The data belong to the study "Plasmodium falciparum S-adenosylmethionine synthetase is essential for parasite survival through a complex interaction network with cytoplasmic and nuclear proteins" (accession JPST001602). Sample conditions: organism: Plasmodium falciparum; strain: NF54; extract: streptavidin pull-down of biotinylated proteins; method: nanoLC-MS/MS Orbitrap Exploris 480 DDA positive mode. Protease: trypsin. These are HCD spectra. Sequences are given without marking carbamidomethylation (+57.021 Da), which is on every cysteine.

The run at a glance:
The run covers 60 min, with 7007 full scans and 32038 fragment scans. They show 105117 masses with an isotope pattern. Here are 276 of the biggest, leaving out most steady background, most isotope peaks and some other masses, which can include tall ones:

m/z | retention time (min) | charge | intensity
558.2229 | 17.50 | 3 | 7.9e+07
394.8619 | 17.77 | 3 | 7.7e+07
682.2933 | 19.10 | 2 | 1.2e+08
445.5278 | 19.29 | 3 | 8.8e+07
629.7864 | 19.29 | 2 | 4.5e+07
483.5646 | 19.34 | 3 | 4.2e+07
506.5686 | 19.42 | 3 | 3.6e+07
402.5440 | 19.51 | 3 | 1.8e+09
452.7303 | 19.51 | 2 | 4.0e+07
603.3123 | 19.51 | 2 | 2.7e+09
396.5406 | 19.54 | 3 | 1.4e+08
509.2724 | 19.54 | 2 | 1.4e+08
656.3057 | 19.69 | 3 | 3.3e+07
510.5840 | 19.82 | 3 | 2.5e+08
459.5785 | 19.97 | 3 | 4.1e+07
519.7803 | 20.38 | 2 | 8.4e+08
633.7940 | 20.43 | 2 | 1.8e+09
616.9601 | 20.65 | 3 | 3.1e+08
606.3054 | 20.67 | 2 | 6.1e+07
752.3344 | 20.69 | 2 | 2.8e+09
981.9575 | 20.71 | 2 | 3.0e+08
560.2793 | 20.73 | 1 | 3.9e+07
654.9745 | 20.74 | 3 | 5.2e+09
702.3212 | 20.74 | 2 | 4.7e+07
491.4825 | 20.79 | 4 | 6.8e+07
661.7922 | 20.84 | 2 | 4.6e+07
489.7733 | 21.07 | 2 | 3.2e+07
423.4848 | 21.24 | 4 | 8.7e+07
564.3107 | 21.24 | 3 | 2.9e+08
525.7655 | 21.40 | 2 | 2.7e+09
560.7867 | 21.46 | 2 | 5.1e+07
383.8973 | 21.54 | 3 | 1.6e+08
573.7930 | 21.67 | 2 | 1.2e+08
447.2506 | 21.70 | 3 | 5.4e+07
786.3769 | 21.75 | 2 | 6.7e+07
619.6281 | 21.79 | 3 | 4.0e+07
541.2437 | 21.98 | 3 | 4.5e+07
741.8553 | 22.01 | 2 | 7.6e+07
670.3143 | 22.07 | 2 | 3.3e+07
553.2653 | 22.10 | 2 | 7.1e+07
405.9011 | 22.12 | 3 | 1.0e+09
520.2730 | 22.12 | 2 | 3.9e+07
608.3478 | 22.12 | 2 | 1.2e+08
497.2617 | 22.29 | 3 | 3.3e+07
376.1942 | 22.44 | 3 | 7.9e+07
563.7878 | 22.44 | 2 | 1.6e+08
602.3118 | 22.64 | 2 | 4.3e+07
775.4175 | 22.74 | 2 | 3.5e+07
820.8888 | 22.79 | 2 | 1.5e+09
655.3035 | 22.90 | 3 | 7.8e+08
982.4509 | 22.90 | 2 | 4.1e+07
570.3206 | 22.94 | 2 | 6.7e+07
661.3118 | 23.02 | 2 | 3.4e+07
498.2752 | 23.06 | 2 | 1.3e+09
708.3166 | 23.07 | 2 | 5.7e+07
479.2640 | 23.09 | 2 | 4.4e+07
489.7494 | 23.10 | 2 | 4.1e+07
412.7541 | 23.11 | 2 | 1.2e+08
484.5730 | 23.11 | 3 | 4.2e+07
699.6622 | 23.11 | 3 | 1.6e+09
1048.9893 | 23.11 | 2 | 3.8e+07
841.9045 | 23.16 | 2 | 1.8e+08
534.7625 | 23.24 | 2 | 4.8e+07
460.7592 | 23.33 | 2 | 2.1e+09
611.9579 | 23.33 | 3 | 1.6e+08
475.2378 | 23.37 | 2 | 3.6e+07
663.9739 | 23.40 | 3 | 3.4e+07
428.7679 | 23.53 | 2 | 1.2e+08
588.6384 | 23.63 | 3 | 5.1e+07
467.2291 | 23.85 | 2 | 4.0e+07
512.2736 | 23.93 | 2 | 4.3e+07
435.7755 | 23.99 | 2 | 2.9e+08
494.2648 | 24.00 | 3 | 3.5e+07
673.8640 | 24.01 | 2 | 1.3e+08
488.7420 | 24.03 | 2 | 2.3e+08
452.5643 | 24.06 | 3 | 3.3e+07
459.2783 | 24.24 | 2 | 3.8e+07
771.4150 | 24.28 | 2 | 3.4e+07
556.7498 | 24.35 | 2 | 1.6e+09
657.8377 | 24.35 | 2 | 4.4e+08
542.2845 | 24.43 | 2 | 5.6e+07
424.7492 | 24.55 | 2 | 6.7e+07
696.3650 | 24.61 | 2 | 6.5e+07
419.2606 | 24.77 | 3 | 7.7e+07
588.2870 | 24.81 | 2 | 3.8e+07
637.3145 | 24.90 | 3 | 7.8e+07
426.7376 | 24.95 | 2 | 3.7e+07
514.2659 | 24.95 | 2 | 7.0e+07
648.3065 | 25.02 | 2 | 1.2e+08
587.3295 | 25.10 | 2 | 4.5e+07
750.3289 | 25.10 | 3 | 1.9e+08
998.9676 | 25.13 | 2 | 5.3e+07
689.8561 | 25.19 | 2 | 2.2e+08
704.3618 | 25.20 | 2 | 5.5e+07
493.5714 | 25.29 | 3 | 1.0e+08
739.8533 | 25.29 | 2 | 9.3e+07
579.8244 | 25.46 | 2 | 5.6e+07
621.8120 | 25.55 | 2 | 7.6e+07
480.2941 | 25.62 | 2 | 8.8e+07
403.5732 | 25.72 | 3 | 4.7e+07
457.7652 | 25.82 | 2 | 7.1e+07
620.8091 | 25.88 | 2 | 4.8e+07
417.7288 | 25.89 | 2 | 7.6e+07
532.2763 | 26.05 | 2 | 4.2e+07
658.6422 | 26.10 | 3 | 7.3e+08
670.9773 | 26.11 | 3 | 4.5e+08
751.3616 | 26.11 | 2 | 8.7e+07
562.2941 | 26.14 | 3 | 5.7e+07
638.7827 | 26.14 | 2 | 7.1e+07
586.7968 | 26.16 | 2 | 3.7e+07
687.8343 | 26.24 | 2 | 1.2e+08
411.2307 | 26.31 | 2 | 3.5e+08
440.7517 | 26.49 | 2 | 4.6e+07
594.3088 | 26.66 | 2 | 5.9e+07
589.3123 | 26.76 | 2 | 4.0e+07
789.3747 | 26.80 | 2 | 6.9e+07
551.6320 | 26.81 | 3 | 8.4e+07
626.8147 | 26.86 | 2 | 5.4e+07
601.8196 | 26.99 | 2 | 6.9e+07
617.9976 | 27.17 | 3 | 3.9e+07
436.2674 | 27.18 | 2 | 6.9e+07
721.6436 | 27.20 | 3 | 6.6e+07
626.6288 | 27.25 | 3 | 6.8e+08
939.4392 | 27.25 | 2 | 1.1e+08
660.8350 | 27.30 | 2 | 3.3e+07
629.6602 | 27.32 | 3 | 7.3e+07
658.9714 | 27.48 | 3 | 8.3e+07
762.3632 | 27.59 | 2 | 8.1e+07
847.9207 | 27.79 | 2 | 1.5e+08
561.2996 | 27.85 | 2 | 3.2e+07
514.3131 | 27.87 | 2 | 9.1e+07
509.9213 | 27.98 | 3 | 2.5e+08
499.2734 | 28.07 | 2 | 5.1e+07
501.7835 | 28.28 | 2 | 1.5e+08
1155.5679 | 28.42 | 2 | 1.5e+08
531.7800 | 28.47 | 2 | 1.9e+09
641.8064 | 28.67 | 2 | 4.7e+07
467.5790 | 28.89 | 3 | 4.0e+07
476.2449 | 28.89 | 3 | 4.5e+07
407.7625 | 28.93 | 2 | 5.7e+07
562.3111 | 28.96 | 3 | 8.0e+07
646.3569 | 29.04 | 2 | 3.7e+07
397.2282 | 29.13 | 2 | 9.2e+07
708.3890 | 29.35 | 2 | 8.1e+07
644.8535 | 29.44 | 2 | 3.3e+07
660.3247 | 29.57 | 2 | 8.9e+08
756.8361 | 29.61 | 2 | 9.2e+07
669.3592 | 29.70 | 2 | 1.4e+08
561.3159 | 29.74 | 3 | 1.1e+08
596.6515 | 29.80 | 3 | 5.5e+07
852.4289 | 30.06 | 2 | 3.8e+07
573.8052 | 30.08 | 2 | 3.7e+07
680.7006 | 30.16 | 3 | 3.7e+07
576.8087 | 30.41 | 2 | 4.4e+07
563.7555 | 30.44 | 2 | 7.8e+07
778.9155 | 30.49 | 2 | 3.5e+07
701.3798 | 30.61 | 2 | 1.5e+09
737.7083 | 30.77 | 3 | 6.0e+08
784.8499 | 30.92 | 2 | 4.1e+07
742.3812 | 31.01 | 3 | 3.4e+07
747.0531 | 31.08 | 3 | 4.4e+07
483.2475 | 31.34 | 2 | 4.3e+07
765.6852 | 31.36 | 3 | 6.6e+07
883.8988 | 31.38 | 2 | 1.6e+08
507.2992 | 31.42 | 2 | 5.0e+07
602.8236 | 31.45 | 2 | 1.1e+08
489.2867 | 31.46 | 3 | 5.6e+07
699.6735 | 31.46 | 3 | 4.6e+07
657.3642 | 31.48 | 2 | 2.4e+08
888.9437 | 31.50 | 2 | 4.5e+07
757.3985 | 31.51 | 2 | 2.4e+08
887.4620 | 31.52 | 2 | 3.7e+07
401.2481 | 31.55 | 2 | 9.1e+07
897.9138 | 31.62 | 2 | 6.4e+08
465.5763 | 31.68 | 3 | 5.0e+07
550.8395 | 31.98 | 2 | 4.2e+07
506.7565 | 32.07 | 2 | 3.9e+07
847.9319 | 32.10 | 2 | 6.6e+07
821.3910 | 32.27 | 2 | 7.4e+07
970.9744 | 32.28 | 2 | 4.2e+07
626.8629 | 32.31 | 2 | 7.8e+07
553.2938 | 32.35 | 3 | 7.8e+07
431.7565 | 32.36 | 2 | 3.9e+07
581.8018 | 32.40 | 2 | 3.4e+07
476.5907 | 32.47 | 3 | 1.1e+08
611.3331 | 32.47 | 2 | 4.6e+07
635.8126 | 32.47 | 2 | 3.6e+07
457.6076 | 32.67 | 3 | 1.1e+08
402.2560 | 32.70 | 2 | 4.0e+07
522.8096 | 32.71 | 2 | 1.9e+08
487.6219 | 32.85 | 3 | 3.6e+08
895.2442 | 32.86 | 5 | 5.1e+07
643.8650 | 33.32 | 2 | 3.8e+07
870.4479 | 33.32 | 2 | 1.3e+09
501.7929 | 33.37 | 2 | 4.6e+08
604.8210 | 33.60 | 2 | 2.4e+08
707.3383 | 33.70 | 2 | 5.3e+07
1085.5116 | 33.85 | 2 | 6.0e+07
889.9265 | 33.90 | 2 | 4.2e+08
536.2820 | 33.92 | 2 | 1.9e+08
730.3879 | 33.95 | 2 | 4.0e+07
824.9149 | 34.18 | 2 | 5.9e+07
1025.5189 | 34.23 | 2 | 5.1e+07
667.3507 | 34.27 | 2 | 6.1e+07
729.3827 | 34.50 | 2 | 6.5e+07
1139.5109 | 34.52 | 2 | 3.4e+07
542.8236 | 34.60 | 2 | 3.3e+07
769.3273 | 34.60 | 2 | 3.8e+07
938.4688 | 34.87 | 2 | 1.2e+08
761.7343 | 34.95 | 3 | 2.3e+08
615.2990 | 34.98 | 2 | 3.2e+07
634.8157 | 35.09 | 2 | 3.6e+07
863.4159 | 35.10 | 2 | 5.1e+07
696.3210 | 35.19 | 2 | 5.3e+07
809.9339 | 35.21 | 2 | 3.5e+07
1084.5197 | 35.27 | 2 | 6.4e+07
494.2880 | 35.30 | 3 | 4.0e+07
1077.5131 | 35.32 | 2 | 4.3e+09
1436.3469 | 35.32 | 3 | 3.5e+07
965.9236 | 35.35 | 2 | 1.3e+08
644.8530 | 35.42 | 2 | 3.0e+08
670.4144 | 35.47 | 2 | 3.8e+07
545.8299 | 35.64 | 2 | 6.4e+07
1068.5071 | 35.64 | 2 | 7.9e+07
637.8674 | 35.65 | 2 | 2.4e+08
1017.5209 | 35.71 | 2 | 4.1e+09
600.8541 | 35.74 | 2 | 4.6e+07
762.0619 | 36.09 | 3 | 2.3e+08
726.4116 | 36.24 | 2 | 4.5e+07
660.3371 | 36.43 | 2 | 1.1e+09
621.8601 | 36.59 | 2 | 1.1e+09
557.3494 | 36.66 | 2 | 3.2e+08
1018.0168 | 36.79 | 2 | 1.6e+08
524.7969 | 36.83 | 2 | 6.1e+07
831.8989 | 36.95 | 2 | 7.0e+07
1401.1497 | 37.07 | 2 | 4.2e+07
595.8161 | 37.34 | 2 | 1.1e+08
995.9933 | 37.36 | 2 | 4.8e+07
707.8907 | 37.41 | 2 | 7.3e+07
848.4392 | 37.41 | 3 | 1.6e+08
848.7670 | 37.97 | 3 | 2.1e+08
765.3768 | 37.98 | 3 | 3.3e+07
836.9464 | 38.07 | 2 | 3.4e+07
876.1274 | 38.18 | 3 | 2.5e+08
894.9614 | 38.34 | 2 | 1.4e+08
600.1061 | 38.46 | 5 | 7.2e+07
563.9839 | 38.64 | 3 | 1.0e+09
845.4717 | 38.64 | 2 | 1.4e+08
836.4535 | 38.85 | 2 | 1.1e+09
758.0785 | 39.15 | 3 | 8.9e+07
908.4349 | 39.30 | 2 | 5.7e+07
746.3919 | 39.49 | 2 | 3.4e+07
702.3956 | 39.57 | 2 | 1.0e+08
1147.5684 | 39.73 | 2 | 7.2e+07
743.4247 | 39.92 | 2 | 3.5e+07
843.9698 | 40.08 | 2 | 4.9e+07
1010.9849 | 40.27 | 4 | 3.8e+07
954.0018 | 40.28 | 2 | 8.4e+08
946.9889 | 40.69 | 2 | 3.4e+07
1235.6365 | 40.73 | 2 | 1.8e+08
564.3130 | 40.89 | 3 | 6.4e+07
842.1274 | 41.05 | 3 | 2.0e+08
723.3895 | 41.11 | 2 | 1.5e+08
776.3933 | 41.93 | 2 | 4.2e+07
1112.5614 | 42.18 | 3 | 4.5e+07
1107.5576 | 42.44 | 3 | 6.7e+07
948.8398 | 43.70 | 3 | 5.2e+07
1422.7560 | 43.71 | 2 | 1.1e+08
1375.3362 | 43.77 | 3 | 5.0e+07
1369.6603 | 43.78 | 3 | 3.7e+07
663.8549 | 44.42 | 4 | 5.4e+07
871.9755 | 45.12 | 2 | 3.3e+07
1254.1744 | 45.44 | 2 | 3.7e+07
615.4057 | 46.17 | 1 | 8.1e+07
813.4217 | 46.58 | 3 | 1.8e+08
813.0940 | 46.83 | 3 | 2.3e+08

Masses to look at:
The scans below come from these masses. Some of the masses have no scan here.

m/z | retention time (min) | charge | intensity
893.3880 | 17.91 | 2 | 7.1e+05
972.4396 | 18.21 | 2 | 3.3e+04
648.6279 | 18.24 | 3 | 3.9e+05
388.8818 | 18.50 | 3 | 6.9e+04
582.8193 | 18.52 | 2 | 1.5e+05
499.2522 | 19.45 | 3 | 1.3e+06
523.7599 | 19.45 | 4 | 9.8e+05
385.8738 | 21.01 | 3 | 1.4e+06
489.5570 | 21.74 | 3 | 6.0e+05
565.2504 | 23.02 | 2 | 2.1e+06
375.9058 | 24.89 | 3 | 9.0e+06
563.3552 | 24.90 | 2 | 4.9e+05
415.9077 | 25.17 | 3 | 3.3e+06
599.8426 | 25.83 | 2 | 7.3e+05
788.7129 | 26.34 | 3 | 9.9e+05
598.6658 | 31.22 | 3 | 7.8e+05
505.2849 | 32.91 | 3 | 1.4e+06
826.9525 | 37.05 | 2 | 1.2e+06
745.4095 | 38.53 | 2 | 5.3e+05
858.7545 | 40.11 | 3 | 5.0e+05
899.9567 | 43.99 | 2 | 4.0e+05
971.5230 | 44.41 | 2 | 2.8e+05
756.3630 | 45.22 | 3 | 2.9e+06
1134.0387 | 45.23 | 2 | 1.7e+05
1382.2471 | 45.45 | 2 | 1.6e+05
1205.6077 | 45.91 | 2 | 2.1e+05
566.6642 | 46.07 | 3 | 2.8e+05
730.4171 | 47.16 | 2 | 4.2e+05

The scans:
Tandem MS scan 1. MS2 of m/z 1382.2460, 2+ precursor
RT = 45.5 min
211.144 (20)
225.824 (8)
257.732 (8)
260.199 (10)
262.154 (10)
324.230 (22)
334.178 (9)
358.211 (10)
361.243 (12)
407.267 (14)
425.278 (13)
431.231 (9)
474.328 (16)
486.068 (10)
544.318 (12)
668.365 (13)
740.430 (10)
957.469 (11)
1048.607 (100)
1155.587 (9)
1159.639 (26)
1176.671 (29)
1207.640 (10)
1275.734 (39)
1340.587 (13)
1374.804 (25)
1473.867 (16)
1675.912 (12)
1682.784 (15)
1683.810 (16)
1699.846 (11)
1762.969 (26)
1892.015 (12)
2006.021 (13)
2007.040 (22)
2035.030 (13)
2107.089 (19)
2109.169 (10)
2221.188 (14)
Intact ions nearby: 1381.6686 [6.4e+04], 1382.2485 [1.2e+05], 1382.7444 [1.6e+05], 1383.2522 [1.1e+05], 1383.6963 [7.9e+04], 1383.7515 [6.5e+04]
Sequences that fit:
- SVFPLLTNESSDVVVQPYNSILTLK (0.99)
Fragment matches: 260.199: y2 +LK, 361.243: y3 +T, 474.328: y4 +L, 1048.607: y9, 1176.671: y10 +Q, 1275.734: y11 +V, 1374.804: y12 +V, 1473.867: y13 +V, 1675.912: y15 +SD, 1762.969: y16 +S, 1892.015: y17 +E, 2006.021: y18 +N, 2107.089: y19 +T, 334.178: b3 +SVF, 431.231: b4 +P, 544.318: b5 +L, 1159.639: y10-NH3, 740.430: b7-H2O, 211.144: internal-PL, 324.230: internal-PLL, 358.211: internal-FPL, 425.278: internal-PLLT, 668.365: internal-PLLTNE, 2007.040: y18 isotope

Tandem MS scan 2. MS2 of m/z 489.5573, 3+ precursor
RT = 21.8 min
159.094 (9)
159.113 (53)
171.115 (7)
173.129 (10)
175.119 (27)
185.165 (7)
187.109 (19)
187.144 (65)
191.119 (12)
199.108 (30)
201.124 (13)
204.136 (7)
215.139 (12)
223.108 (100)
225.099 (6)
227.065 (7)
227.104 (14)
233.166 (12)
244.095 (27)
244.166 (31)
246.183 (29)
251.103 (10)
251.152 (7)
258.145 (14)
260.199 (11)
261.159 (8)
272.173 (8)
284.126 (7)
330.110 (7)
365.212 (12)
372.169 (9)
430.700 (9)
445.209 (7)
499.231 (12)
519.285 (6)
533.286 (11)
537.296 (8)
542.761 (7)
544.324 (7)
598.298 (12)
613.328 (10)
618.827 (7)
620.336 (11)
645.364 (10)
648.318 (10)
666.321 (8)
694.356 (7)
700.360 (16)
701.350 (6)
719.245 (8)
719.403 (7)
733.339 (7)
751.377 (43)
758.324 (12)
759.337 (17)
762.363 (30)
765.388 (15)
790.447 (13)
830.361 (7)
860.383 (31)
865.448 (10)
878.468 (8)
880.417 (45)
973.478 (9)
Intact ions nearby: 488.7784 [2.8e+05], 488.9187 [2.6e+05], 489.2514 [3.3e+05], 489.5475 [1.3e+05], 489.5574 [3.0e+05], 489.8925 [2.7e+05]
Sequences that fit:
- SYDQICSGHLMR (0.99)
Fragment matches: 175.119: y1 +R, 613.328: y5, 700.360: y6 +S, 860.383: y7 +C, 430.700: y7^2+, 973.478: y8 +I, 251.103: b2 +SY, 542.761: y9-NH3^2+, 223.108: a2

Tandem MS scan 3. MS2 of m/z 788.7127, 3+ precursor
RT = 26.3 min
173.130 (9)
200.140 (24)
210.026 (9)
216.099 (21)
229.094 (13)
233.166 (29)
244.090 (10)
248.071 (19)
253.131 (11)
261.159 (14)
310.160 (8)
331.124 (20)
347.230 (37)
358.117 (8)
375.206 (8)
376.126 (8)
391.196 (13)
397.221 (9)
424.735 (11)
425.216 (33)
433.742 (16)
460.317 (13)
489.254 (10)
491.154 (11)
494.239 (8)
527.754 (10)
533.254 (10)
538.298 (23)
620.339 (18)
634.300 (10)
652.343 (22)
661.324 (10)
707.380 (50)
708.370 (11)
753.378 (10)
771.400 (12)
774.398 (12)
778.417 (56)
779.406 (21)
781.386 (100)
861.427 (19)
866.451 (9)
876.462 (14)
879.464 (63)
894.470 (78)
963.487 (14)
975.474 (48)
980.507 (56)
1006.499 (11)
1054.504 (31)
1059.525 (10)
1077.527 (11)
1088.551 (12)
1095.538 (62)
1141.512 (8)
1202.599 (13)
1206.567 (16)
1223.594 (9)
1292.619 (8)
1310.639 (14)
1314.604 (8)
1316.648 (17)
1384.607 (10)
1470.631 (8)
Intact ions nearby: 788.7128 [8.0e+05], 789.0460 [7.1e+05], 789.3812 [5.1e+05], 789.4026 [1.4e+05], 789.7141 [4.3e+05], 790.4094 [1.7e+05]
Sequences that fit:
- TSVHINEICSQDTTASCISIK (0.99)
Fragment matches: 347.230: y3 +SIK, 460.317: y4 +I, 620.339: y5 +C, 707.380: y6 +S, 778.417: y7 +A, 879.464: y8 +T, 980.507: y9 +T, 1095.538: y10 +D, 1223.594: y11 +Q, 1310.639: y12 +S, 425.216: b4, 538.298: b5 +I, 652.343: b6 +N, 781.386: b7 +E, 391.196: b7^2+, 894.470: b8 +I, 1054.504: b9 +C, 527.754: b9^2+, 1384.607: b12 +SQD, 963.487: y9-NH3, 1077.527: y10-H2O, 1206.567: y11-NH3, 1292.619: y12-H2O, 876.462: b8-H2O, 397.221: a4, 216.099: internal-SQ, 248.071: internal-CS, 331.124: internal-SQD, 491.154: internal-CSQD, 494.239: internal-HINE
Apparently also in the isolation window: FLNNINSLQEQEK [z=2] - 261.159: b2, 375.206: b3, 533.254: y4, 774.398: y6, 975.474: y8, 1202.599: y10, 1316.648: y11

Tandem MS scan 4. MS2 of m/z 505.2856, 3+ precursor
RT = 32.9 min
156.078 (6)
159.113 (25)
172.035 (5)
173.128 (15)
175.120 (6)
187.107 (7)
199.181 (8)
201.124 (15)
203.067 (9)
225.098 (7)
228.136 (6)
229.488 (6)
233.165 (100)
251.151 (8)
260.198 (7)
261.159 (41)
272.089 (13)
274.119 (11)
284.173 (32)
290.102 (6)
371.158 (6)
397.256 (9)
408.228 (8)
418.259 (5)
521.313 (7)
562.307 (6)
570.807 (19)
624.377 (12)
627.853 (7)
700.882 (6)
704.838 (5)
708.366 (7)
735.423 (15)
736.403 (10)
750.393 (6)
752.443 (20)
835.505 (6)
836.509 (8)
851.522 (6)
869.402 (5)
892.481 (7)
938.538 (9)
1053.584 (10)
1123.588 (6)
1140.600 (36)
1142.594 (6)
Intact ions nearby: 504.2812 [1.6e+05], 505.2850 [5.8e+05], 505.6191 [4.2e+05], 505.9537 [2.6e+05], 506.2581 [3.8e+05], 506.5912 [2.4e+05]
Sequences that fit:
- IFISDSVQNILHK (0.99)
Fragment matches: 284.173: y2 +HK, 397.256: y3 +L, 624.377: y5 +NI, 752.443: y6 +Q, 851.522: y7 +V, 938.538: y8 +S, 1053.584: y9 +D, 1140.600: y10 +S, 570.807: y10^2+, 700.882: y12^2+ +FI, 261.159: b2 +IF, 735.423: y6-NH3, 1123.588: y10-NH3, 233.165: a2, 159.113: internal-SV-CO, 173.128: internal-IS-CO, 187.107: internal-SV, 201.124: internal-IS, 203.067: internal-SD, 228.136: internal-VQ, 251.151: internal-LH

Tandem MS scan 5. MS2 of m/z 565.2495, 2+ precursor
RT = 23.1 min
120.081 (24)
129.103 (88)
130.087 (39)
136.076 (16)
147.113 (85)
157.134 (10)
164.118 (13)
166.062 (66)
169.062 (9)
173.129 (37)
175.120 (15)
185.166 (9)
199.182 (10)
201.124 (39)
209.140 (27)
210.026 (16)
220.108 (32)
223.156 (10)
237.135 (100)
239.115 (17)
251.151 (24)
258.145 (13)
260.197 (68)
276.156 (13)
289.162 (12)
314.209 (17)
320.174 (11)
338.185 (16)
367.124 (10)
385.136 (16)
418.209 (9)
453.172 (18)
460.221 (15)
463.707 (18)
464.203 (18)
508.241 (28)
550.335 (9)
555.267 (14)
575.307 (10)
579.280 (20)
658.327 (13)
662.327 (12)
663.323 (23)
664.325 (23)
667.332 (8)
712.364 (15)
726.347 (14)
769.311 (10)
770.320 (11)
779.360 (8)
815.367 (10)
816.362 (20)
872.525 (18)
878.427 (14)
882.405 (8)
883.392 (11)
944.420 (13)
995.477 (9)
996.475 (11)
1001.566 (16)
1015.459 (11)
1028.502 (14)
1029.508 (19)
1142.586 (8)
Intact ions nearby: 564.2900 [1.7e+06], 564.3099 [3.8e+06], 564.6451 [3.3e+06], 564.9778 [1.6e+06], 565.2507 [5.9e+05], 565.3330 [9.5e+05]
Sequences that fit: no confident match
Seems to contain ions of: VHTVLISTQHAEDIK [z=3] - 147.113: y1, 237.135: b2, 260.197: y2, 338.185: b3, 550.335: b5, 575.307: y5, 712.364: y6, 1028.502: y9

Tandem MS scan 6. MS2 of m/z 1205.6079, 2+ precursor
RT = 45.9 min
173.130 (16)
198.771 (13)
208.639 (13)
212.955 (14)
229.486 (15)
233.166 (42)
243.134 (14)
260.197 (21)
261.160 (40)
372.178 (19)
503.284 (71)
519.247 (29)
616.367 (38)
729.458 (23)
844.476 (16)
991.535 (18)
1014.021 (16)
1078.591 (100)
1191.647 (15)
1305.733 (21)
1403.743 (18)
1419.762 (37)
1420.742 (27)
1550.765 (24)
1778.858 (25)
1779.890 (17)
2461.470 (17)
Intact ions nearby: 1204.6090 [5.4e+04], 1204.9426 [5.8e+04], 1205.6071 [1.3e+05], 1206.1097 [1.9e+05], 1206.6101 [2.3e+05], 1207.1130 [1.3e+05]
Sequences that fit:
- FLEELNNMNNISFDIINEIK (0.99)
Fragment matches: 260.197: y2 +IK, 503.284: y4 +NE, 616.367: y5 +I, 729.458: y6 +I, 844.476: y7 +D, 991.535: y8 +F, 1078.591: y9 +S, 1191.647: y10 +I, 1419.762: y12 +NN, 1550.765: y13 +M, 1778.858: y15 +NN, 261.160: b2 +FL, 519.247: b4 +EE, 233.166: a2, 243.134: internal-LE, 372.178: internal-LEE

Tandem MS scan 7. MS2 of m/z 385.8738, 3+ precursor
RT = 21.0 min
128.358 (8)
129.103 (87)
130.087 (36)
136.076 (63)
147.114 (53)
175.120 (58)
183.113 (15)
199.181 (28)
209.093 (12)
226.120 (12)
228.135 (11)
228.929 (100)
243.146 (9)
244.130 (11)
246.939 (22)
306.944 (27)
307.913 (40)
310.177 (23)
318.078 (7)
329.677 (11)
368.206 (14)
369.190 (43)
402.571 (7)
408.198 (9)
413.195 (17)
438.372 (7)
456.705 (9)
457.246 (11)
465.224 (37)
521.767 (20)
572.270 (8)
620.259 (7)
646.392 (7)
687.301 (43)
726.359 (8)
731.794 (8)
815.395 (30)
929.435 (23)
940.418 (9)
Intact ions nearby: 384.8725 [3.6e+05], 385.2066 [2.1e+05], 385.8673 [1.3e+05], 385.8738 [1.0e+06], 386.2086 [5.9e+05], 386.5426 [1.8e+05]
Sequences that fit:
- ILNKDDFYK (0.99)
Fragment matches: 147.114: y1 +K, 310.177: y2 +Y, 457.246: y3 +F, 572.270: y4 +D, 687.301: y5 +D, 815.395: y6 +K, 408.198: y6^2+, 929.435: y7 +N, 465.224: y7^2+, 521.767: y8^2+ +L, 129.103: y1-H2O, 130.087: y1-NH3, 456.705: y7-NH3^2+, 199.181: a2, 228.135: internal-LN, 243.146: internal-NK, 244.130: internal-KD, 136.076: immonium Y

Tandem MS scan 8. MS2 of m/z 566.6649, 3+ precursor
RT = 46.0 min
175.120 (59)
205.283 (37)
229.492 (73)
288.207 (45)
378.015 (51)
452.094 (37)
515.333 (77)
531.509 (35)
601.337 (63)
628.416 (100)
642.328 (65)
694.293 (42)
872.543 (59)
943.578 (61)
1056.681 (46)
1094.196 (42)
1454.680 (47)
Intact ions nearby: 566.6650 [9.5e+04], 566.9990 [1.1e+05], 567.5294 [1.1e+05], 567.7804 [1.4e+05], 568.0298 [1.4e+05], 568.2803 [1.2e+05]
Sequences that fit:
- LDIYHIAPFLNIIR (0.99)
Fragment matches: 175.120: y1 +R, 288.207: y2 +I, 515.333: y4 +NI, 628.416: y5 +L, 872.543: y7 +PF, 943.578: y8 +A, 642.328: b5

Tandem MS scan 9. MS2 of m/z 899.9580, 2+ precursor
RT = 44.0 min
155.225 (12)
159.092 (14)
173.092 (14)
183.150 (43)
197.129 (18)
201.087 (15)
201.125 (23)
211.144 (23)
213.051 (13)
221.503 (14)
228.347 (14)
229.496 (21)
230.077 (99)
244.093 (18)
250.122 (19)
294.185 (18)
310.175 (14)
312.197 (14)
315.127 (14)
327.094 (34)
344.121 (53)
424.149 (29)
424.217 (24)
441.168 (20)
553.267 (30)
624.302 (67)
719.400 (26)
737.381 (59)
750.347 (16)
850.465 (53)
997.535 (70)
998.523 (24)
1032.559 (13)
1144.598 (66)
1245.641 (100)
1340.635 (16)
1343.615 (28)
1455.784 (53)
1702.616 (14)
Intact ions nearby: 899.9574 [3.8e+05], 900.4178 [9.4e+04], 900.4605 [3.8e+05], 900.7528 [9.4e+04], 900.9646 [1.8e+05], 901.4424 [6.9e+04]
Sequences that fit:
- NDNPITFFIIAENYK (0.99)
Fragment matches: 310.175: y2 +YK, 424.217: y3 +N, 553.267: y4 +E, 624.302: y5 +A, 737.381: y6 +I, 850.465: y7 +I, 997.535: y8 +F, 1144.598: y9 +F, 1245.641: y10 +T, 1455.784: y12 +PI, 230.077: b2 +ND, 344.121: b3 +N, 441.168: b4 +P, 719.400: y12-H2O^2+, 213.051: b2-NH3, 327.094: b3-NH3, 424.149: b4-NH3, 173.092: internal-AE-CO, 183.150: internal-PI-CO, 201.087: internal-AE, 211.144: internal-PI, 244.093: internal-EN, 315.127: internal-AEN

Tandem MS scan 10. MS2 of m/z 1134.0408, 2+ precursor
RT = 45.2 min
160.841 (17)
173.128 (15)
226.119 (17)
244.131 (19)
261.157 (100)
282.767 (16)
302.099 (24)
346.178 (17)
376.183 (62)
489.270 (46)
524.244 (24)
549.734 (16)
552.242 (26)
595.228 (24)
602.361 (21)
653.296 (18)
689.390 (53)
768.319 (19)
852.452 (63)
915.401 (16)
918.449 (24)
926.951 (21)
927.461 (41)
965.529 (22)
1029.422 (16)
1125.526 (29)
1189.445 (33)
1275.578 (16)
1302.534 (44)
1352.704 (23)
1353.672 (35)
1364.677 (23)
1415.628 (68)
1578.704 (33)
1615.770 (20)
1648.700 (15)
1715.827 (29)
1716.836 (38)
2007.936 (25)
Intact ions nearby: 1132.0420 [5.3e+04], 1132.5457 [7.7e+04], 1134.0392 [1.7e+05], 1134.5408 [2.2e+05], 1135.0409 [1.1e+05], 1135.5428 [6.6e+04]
Sequences that fit:
- DEGLHTDFNCLIYSLLDNK (0.99)
Fragment matches: 261.157: y2 +NK, 376.183: y3 +D, 489.270: y4 +L, 602.361: y5 +L, 689.390: y6 +S, 852.452: y7 +Y, 965.529: y8 +I, 1352.704: y11 +NCL, 1715.827: y14 +TDF, 926.951: y15^2+ +H, 302.099: b3 +DEG, 552.242: b5 +LH, 653.296: b6 +T, 768.319: b7 +D, 915.401: b8 +F, 1029.422: b9 +N, 1189.445: b10 +C, 595.228: b10^2+, 1302.534: b11 +L, 1415.628: b12 +I, 1578.704: b13 +Y, 244.131: y2-NH3, 918.449: y15-NH3^2+, 1648.700: b14-NH3, 524.244: a5, 1125.526: prec-NH3^2+, 927.461: y15^2+ isotope, 1716.836: y14 isotope

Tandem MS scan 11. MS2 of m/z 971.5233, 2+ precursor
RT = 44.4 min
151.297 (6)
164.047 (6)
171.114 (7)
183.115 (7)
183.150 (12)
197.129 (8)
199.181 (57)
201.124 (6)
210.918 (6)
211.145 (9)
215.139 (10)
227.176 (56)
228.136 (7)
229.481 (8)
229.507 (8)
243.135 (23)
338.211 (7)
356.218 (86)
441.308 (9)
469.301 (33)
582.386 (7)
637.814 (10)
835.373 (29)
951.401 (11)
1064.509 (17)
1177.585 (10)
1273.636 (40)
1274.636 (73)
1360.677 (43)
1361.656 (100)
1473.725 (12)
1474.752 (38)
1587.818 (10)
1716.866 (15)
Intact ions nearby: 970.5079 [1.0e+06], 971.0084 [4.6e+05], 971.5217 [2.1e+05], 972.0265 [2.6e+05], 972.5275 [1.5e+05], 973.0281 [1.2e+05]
Sequences that fit:
- LIEIISPILDYYGYNR (0.90)
Fragment matches: 835.373: y6, 1473.725: y12, 227.176: b2 +LI, 356.218: b3 +E, 469.301: b4 +I, 582.386: b5 +I, 338.211: b3-H2O, 199.181: a2, 441.308: a4, 183.150: internal-PI-CO, 201.124: internal-IS, 211.145: internal-PI, 215.139: internal-IE-CO, 243.135: internal-IE

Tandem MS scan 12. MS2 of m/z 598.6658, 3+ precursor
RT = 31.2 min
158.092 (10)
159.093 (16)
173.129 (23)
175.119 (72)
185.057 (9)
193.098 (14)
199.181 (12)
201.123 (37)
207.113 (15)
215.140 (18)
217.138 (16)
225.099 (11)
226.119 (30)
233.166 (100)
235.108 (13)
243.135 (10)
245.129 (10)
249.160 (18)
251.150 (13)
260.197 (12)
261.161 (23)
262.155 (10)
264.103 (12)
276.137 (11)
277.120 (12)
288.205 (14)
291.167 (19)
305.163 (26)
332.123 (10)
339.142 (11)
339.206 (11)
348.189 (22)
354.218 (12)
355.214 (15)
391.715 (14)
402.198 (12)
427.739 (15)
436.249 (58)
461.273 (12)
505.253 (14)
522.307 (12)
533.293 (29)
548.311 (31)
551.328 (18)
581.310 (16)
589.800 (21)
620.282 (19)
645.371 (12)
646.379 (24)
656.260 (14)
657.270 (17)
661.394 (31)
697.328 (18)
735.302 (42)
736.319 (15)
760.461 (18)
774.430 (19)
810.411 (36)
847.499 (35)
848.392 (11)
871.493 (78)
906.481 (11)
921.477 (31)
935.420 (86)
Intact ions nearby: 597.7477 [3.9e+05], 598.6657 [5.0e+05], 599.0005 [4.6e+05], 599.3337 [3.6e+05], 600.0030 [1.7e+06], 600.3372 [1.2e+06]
Sequences that fit:
- NPNKNELLPQILESGK (0.90)
Fragment matches: 291.167: y3 +SGK, 533.293: y5 +LE, 646.379: y6 +I, 774.430: y7 +Q, 871.493: y8 +P, 436.249: y8^2+, 697.328: b6, 810.411: b7 +L, 402.198: y4-H2O, 427.739: y8-NH3^2+, 339.206: internal-LPQ
Apparently also in the isolation window: FISLDDGWSR [z=2] - 175.119: y1, 261.161: b2, 461.273: b4, 505.253: y4, 620.282: y5, 735.302: y6, 848.392: y7, 935.420: y8

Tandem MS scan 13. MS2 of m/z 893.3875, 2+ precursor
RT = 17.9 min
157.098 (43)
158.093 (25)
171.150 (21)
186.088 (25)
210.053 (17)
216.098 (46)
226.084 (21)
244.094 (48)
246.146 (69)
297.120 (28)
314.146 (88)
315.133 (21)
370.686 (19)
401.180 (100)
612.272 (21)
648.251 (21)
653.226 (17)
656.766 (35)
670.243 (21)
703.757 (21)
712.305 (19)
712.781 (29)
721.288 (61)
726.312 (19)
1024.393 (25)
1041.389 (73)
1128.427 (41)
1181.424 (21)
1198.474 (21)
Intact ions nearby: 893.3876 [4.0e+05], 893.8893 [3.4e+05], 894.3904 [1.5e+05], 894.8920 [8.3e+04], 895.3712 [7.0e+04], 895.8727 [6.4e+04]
Sequences that fit:
- NAQSPNNDNDQNEVVGA (0.90)
Fragment matches: 246.146: y3 +VGA, 186.088: b2 +NA, 314.146: b3 +Q, 401.180: b4 +S, 612.272: b6 +PN, 726.312: b7 +N, 1198.474: b11, 297.120: b3-NH3, 1181.424: b11-NH3, 158.093: a2, 157.098: internal-VG, 216.098: internal-QS, 244.094: internal-DQ, 670.243: internal-PNNDND

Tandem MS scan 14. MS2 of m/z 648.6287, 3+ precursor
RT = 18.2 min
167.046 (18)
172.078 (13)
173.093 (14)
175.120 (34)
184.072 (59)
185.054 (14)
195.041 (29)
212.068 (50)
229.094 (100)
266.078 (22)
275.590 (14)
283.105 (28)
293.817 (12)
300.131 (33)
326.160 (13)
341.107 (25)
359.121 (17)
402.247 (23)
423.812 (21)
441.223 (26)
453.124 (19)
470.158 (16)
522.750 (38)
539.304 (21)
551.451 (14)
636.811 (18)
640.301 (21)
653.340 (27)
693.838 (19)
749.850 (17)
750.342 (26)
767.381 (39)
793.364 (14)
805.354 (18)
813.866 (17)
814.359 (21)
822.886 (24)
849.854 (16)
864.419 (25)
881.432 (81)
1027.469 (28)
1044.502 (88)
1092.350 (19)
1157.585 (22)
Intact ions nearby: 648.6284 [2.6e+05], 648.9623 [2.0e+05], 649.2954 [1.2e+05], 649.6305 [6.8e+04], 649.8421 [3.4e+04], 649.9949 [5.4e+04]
Sequences that fit:
- NNAEENDLYNNNHNLR (0.99)
Fragment matches: 175.120: y1 +R, 402.247: y3 +NL, 539.304: y4 +H, 653.340: y5 +N, 767.381: y6 +N, 881.432: y7 +N, 441.223: y7^2+, 1044.502: y8 +Y, 522.750: y8^2+, 1157.585: y9 +L, 636.811: y10^2+ +D, 693.838: y11^2+ +N, 822.886: y13^2+ +EE, 229.094: b2 +NN, 300.131: b3 +A, 864.419: y7-NH3, 1027.469: y8-NH3, 749.850: y12-NH3^2+, 813.866: y13-H2O^2+, 814.359: y13-NH3^2+, 212.068: b2-NH3, 283.105: b3-NH3, 359.121: internal-END

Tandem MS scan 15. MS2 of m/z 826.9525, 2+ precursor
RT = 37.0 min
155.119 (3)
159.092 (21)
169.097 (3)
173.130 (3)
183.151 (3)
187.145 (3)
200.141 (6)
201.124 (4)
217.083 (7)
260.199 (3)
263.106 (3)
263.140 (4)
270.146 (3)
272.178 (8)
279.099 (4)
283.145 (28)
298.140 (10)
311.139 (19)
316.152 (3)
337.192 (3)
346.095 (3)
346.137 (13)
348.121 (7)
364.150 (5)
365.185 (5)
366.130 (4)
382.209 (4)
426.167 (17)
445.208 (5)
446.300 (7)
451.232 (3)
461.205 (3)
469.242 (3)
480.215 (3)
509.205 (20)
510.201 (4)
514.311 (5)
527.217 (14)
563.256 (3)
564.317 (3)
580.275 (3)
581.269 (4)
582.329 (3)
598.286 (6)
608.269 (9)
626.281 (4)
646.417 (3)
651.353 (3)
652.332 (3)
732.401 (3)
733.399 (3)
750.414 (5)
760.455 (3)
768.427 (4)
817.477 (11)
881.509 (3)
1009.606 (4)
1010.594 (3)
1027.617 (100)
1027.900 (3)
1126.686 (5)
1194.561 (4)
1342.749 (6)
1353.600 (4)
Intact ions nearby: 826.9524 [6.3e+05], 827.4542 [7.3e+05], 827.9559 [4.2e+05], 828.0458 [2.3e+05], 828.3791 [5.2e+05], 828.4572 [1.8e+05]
Sequences that fit:
- YFDTVPIGNSISVLK (0.99)
Fragment matches: 260.199: y2 +LK, 446.300: y4 +SV, 646.417: y6 +SI, 760.455: y7 +N, 817.477: y8 +G, 1027.617: y10 +PI, 514.311: y10^2+, 1126.686: y11 +V, 1342.749: y13 +DT, 311.139: b2 +YF, 426.167: b3 +D, 527.217: b4 +T, 626.281: b5 +V, 1009.606: y10-H2O, 1010.594: y10-NH3, 509.205: b4-H2O, 608.269: b5-H2O, 283.145: a2, 598.286: a5, 173.130: internal-TV-CO, 201.124: internal-TV, 217.083: internal-DT, 298.140: internal-DTV-H2O, 316.152: internal-DTV, 364.150: internal-FDT, 382.209: internal-PIGN, 469.242: internal-PIGNS, 582.329: internal-PIGNSI

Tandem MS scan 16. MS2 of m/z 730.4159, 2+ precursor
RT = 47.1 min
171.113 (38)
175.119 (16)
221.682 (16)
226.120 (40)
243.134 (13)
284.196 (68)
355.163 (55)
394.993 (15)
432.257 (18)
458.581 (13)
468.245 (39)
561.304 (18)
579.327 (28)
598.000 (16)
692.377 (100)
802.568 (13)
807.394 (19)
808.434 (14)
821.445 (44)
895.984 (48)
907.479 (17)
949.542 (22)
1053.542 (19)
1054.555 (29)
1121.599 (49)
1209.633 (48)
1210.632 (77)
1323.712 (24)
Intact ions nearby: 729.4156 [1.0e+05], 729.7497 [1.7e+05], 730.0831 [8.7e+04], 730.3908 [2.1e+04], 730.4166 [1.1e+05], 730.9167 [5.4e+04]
Sequences that fit: not identified
Seems to contain ions of: GLIIPQELLGVFVDPYKER [z=3] - 171.113: b2, 175.119: y1, 284.196: b3, 432.257: y3, 692.377: y5, 807.394: y6, 1053.542: y8, 1209.633: y10

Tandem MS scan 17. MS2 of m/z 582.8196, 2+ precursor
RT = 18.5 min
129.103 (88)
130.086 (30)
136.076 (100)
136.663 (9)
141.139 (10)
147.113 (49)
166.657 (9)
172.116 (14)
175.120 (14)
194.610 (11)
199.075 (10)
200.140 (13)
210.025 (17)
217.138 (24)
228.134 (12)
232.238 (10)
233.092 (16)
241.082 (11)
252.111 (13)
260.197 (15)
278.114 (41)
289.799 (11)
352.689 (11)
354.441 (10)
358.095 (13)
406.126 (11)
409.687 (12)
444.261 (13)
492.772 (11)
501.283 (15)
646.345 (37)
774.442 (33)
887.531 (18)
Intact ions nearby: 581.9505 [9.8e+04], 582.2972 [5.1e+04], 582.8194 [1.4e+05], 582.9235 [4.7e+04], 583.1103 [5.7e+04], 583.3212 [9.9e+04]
Sequences that fit:
- YNLKEEQLK (0.99)
Fragment matches: 147.113: y1 +K, 260.197: y2 +L, 646.345: y5 +EEQ, 774.442: y6 +K, 887.531: y7 +L, 444.261: y7^2+, 501.283: y8^2+ +N, 278.114: b2 +YN, 129.103: y1-H2O, 130.086: y1-NH3, 492.772: y8-NH3^2+, 200.140: internal-NL-CO, 228.134: internal-NL, 136.076: immonium Y

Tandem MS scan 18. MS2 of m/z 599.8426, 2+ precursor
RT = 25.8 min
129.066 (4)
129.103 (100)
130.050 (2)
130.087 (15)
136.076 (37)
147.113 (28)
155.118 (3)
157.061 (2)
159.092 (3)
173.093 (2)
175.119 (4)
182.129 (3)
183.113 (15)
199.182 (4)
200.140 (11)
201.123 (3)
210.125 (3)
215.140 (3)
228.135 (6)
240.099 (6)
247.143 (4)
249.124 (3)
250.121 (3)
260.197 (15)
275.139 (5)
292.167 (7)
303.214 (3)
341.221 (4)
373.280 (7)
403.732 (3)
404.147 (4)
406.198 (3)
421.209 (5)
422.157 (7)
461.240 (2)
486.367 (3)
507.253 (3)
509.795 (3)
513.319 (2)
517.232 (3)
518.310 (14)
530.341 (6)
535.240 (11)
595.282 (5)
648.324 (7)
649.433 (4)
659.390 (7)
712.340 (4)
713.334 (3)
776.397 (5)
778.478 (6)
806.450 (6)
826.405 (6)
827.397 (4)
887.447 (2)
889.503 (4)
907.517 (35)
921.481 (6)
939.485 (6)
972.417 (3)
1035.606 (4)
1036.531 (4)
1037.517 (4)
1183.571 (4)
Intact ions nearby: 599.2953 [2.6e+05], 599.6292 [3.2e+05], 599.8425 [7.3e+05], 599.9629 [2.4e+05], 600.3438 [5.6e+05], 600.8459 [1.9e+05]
Sequences that fit:
- YKEEYLIIK (0.99)
Fragment matches: 147.113: y1 +K, 260.197: y2 +I, 373.280: y3 +I, 486.367: y4 +L, 649.433: y5 +Y, 778.478: y6 +E, 907.517: y7 +E, 1035.606: y8 +K, 518.310: y8^2+, 292.167: b2 +YK, 421.209: b3 +E, 826.405: b6 +EYL, 939.485: b7 +I, 129.103: y1-H2O, 130.087: y1-NH3, 889.503: y7-H2O, 509.795: y8-NH3^2+, 275.139: b2-NH3, 921.481: b7-H2O, 461.240: b7-H2O^2+, 404.147: internal-EEY-H2O, 406.198: internal-EYL, 422.157: internal-EEY, 535.240: internal-EEYL, 136.076: immonium Y

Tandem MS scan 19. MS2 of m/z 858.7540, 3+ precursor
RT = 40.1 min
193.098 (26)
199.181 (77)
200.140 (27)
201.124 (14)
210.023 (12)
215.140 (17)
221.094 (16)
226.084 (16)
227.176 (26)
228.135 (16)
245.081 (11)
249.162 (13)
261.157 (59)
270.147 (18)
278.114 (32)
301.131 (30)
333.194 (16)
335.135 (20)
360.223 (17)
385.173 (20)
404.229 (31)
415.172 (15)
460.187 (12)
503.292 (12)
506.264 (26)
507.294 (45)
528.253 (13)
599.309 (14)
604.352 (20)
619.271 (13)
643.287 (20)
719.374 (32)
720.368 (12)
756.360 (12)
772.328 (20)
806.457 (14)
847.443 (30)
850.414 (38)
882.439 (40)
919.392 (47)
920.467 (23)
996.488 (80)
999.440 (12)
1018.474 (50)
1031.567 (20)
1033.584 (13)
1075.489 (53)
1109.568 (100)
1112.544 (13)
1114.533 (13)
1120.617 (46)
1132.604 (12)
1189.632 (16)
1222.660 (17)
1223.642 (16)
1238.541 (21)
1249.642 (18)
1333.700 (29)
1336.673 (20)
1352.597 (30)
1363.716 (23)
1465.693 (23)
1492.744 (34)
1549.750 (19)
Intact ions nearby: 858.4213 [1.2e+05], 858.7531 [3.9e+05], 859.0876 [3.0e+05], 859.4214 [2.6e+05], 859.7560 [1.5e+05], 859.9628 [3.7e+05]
Sequences that fit:
- YHNIDEFVGYNIINYNVDMLK (0.99)
Fragment matches: 506.264: y4, 719.374: y6 +NV, 882.439: y7 +Y, 996.488: y8 +N, 1109.568: y9 +I, 1222.660: y10 +I, 1336.673: y11 +N, 301.131: b2 +YH, 415.172: b3 +N, 528.253: b4 +I, 643.287: b5 +D, 772.328: b6 +E, 919.392: b7 +F, 1018.474: b8 +V, 1075.489: b9 +G, 1238.541: b10 +Y, 1352.597: b11 +N, 1465.693: b12 +I, 335.135: internal-GYN, 460.187: internal-NVDM

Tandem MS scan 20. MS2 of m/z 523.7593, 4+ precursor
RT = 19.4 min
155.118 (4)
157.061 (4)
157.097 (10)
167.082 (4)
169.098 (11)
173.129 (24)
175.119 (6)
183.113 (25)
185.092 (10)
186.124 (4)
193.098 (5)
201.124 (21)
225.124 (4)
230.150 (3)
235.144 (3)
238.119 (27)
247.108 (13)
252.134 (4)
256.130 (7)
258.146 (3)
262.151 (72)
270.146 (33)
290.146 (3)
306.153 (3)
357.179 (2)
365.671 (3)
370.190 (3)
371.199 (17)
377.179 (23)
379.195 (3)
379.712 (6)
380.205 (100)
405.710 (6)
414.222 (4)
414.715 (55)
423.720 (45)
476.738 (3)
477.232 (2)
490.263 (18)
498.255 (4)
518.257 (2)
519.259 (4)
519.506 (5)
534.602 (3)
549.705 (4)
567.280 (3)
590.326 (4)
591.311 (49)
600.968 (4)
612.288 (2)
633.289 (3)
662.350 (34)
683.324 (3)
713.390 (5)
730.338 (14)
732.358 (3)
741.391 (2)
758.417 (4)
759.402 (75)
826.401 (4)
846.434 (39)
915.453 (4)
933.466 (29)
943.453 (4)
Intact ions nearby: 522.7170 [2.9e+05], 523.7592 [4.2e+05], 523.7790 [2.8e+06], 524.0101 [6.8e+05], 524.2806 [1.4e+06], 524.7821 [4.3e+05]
Sequences that fit:
- QYSIHVNQYTKPDENQK (0.90)
Fragment matches: 518.257: y4, 633.289: y5 +D, 730.338: y6 +P, 365.671: y6^2+, 732.358: y12^2+, 600.968: y15^3+ +SIH, 567.280: b9^2+, 258.146: y2-NH3, 612.288: b5-NH3, 306.153: b5-H2O^2+, 476.738: b8-H2O^2+, 477.232: b8-NH3^2+, 519.259: prec-H2O^4+, 519.506: prec-NH3^4+

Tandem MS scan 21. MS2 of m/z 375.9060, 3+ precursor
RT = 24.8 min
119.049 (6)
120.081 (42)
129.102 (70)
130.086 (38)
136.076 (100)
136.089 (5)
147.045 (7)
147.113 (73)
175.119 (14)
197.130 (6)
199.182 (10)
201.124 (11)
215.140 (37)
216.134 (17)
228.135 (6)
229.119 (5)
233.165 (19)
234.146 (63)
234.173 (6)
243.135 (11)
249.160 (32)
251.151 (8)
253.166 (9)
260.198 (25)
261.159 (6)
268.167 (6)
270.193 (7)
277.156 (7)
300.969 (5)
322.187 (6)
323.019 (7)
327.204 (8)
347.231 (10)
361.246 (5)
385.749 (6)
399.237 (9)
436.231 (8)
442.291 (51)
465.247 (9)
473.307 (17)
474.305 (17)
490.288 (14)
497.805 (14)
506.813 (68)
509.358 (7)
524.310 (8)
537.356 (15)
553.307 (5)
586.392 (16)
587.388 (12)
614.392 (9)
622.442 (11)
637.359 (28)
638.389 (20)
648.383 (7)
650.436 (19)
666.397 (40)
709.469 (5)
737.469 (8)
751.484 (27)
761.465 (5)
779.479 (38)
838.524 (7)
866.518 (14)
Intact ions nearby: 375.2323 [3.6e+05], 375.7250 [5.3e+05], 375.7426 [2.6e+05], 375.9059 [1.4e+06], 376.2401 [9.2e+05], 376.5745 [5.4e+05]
Sequences that fit:
- IEIRPGIISK (0.99)
Fragment matches: 147.113: y1 +K, 234.146: y2 +S, 347.231: y3 +I, 614.392: y6 +PGI, 385.749: y7^2+ +R, 442.291: y8^2+ +I, 506.813: y9^2+ +E, 243.135: b2 +IE, 666.397: b6, 779.479: b7 +I, 129.102: y1-H2O, 130.086: y1-NH3, 216.134: y2-H2O, 497.805: y9-H2O^2+, 648.383: b6-H2O, 761.465: b7-H2O, 215.140: a2, 751.484: a7, 201.124: internal-IS, 268.167: internal-PGI, 270.193: internal-IR, 399.237: internal-EIR

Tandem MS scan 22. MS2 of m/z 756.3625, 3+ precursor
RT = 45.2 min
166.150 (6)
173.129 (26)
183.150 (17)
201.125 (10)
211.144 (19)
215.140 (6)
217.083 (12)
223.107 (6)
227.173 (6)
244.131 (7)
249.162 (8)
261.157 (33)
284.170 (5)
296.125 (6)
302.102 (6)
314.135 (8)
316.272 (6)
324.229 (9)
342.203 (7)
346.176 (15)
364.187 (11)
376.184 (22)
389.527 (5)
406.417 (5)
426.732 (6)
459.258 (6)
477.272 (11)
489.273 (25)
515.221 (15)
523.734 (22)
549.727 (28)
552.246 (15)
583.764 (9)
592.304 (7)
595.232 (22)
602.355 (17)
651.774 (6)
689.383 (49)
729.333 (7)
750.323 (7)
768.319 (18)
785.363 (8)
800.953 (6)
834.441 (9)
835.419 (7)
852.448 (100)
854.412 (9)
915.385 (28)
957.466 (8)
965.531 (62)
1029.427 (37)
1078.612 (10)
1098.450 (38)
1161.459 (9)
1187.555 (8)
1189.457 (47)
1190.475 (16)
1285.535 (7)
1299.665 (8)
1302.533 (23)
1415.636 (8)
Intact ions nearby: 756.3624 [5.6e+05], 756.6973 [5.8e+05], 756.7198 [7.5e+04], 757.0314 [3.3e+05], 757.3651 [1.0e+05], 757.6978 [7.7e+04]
The same neutral mass as scan 10, in a different charge state and at about the same time. Shared peaks include scan 10's b12, y2, y3, y4, y5, y6, y7 and y8.
Sequences that fit:
- DEGLHTDFNCLIYSLLDNK (0.99)
Fragment matches: 261.157: y2 +NK, 376.184: y3 +D, 489.273: y4 +L, 602.355: y5 +L, 689.383: y6 +S, 852.448: y7 +Y, 426.732: y7^2+, 965.531: y8 +I, 1078.612: y9 +L, 302.102: b3 +DEG, 552.246: b5 +LH, 768.319: b7 +TD, 915.385: b8 +F, 1029.427: b9 +N, 515.221: b9^2+, 1189.457: b10 +C, 595.232: b10^2+, 1302.533: b11 +L, 651.774: b11^2+, 1415.636: b12 +I, 244.131: y2-NH3, 834.441: y7-H2O, 835.419: y7-NH3, 1285.535: b11-NH3, 217.083: a2, 1161.459: a10, 173.129: internal-SL-CO, 201.125: internal-SL, 342.203: internal-LLD, 346.176: internal-IYS-H2O, 364.187: internal-IYS, 477.272: internal-LIYS

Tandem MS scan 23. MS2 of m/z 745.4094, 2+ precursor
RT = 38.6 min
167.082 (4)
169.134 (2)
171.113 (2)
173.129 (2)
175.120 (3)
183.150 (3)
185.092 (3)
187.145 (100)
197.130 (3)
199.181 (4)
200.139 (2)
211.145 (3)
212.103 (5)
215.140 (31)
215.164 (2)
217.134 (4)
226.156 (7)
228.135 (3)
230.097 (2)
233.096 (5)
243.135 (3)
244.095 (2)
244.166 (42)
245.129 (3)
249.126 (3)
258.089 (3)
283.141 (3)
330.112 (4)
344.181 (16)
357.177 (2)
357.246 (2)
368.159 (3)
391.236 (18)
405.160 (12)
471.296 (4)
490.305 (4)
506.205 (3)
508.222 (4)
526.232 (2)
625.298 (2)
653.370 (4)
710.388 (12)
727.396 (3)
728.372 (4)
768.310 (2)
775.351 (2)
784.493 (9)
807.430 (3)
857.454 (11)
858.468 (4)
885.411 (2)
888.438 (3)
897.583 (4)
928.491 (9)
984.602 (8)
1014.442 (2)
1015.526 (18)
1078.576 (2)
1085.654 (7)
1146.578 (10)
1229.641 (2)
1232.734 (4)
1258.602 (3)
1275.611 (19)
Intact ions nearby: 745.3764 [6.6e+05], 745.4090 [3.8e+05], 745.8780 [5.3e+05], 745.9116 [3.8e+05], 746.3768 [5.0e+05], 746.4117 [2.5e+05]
Sequences that fit:
- CPFTSISIINLPK (0.99)
Fragment matches: 244.166: y2 +PK, 357.246: y3 +L, 471.296: y4 +N, 784.493: y7 +SII, 897.583: y8 +I, 984.602: y9 +S, 1085.654: y10 +T, 1232.734: y11 +F, 258.089: b2 +CP, 405.160: b3 +F, 506.205: b4 +T, 226.156: y2-H2O, 775.351: b7-H2O, 888.438: b8-H2O, 1229.641: b11-NH3, 230.097: a2

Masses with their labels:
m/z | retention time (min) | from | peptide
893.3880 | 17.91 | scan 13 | NAQSPNNDNDQNEVVGA
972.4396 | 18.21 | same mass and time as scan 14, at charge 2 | NNAEENDLYNNNHNLR
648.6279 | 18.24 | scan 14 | NNAEENDLYNNNHNLR
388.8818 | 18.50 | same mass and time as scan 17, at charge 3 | YNLKEEQLK
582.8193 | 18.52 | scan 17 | YNLKEEQLK
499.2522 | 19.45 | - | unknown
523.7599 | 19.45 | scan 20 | QYSIHVNQYTKPDENQK
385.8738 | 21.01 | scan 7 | ILNKDDFYK
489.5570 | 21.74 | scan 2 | SYDQICSGHLMR
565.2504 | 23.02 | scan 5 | unknown
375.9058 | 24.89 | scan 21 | IEIRPGIISK
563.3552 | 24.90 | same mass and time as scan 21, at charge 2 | IEIRPGIISK
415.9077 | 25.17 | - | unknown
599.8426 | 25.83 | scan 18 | YKEEYLIIK
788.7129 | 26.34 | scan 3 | TSVHINEICSQDTTASCISIK
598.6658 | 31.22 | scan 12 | NPNKNELLPQILESGK
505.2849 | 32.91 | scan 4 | IFISDSVQNILHK
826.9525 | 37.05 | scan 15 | YFDTVPIGNSISVLK
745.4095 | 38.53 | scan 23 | CPFTSISIINLPK
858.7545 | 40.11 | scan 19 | YHNIDEFVGYNIINYNVDMLK
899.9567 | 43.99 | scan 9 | NDNPITFFIIAENYK
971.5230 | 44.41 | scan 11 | LIEIISPILDYYGYNR
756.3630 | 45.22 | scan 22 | DEGLHTDFNCLIYSLLDNK
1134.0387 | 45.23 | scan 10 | DEGLHTDFNCLIYSLLDNK
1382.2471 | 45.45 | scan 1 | SVFPLLTNESSDVVVQPYNSILTLK
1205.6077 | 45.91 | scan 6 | FLEELNNMNNISFDIINEIK
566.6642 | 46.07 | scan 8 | LDIYHIAPFLNIIR
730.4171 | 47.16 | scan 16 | unknown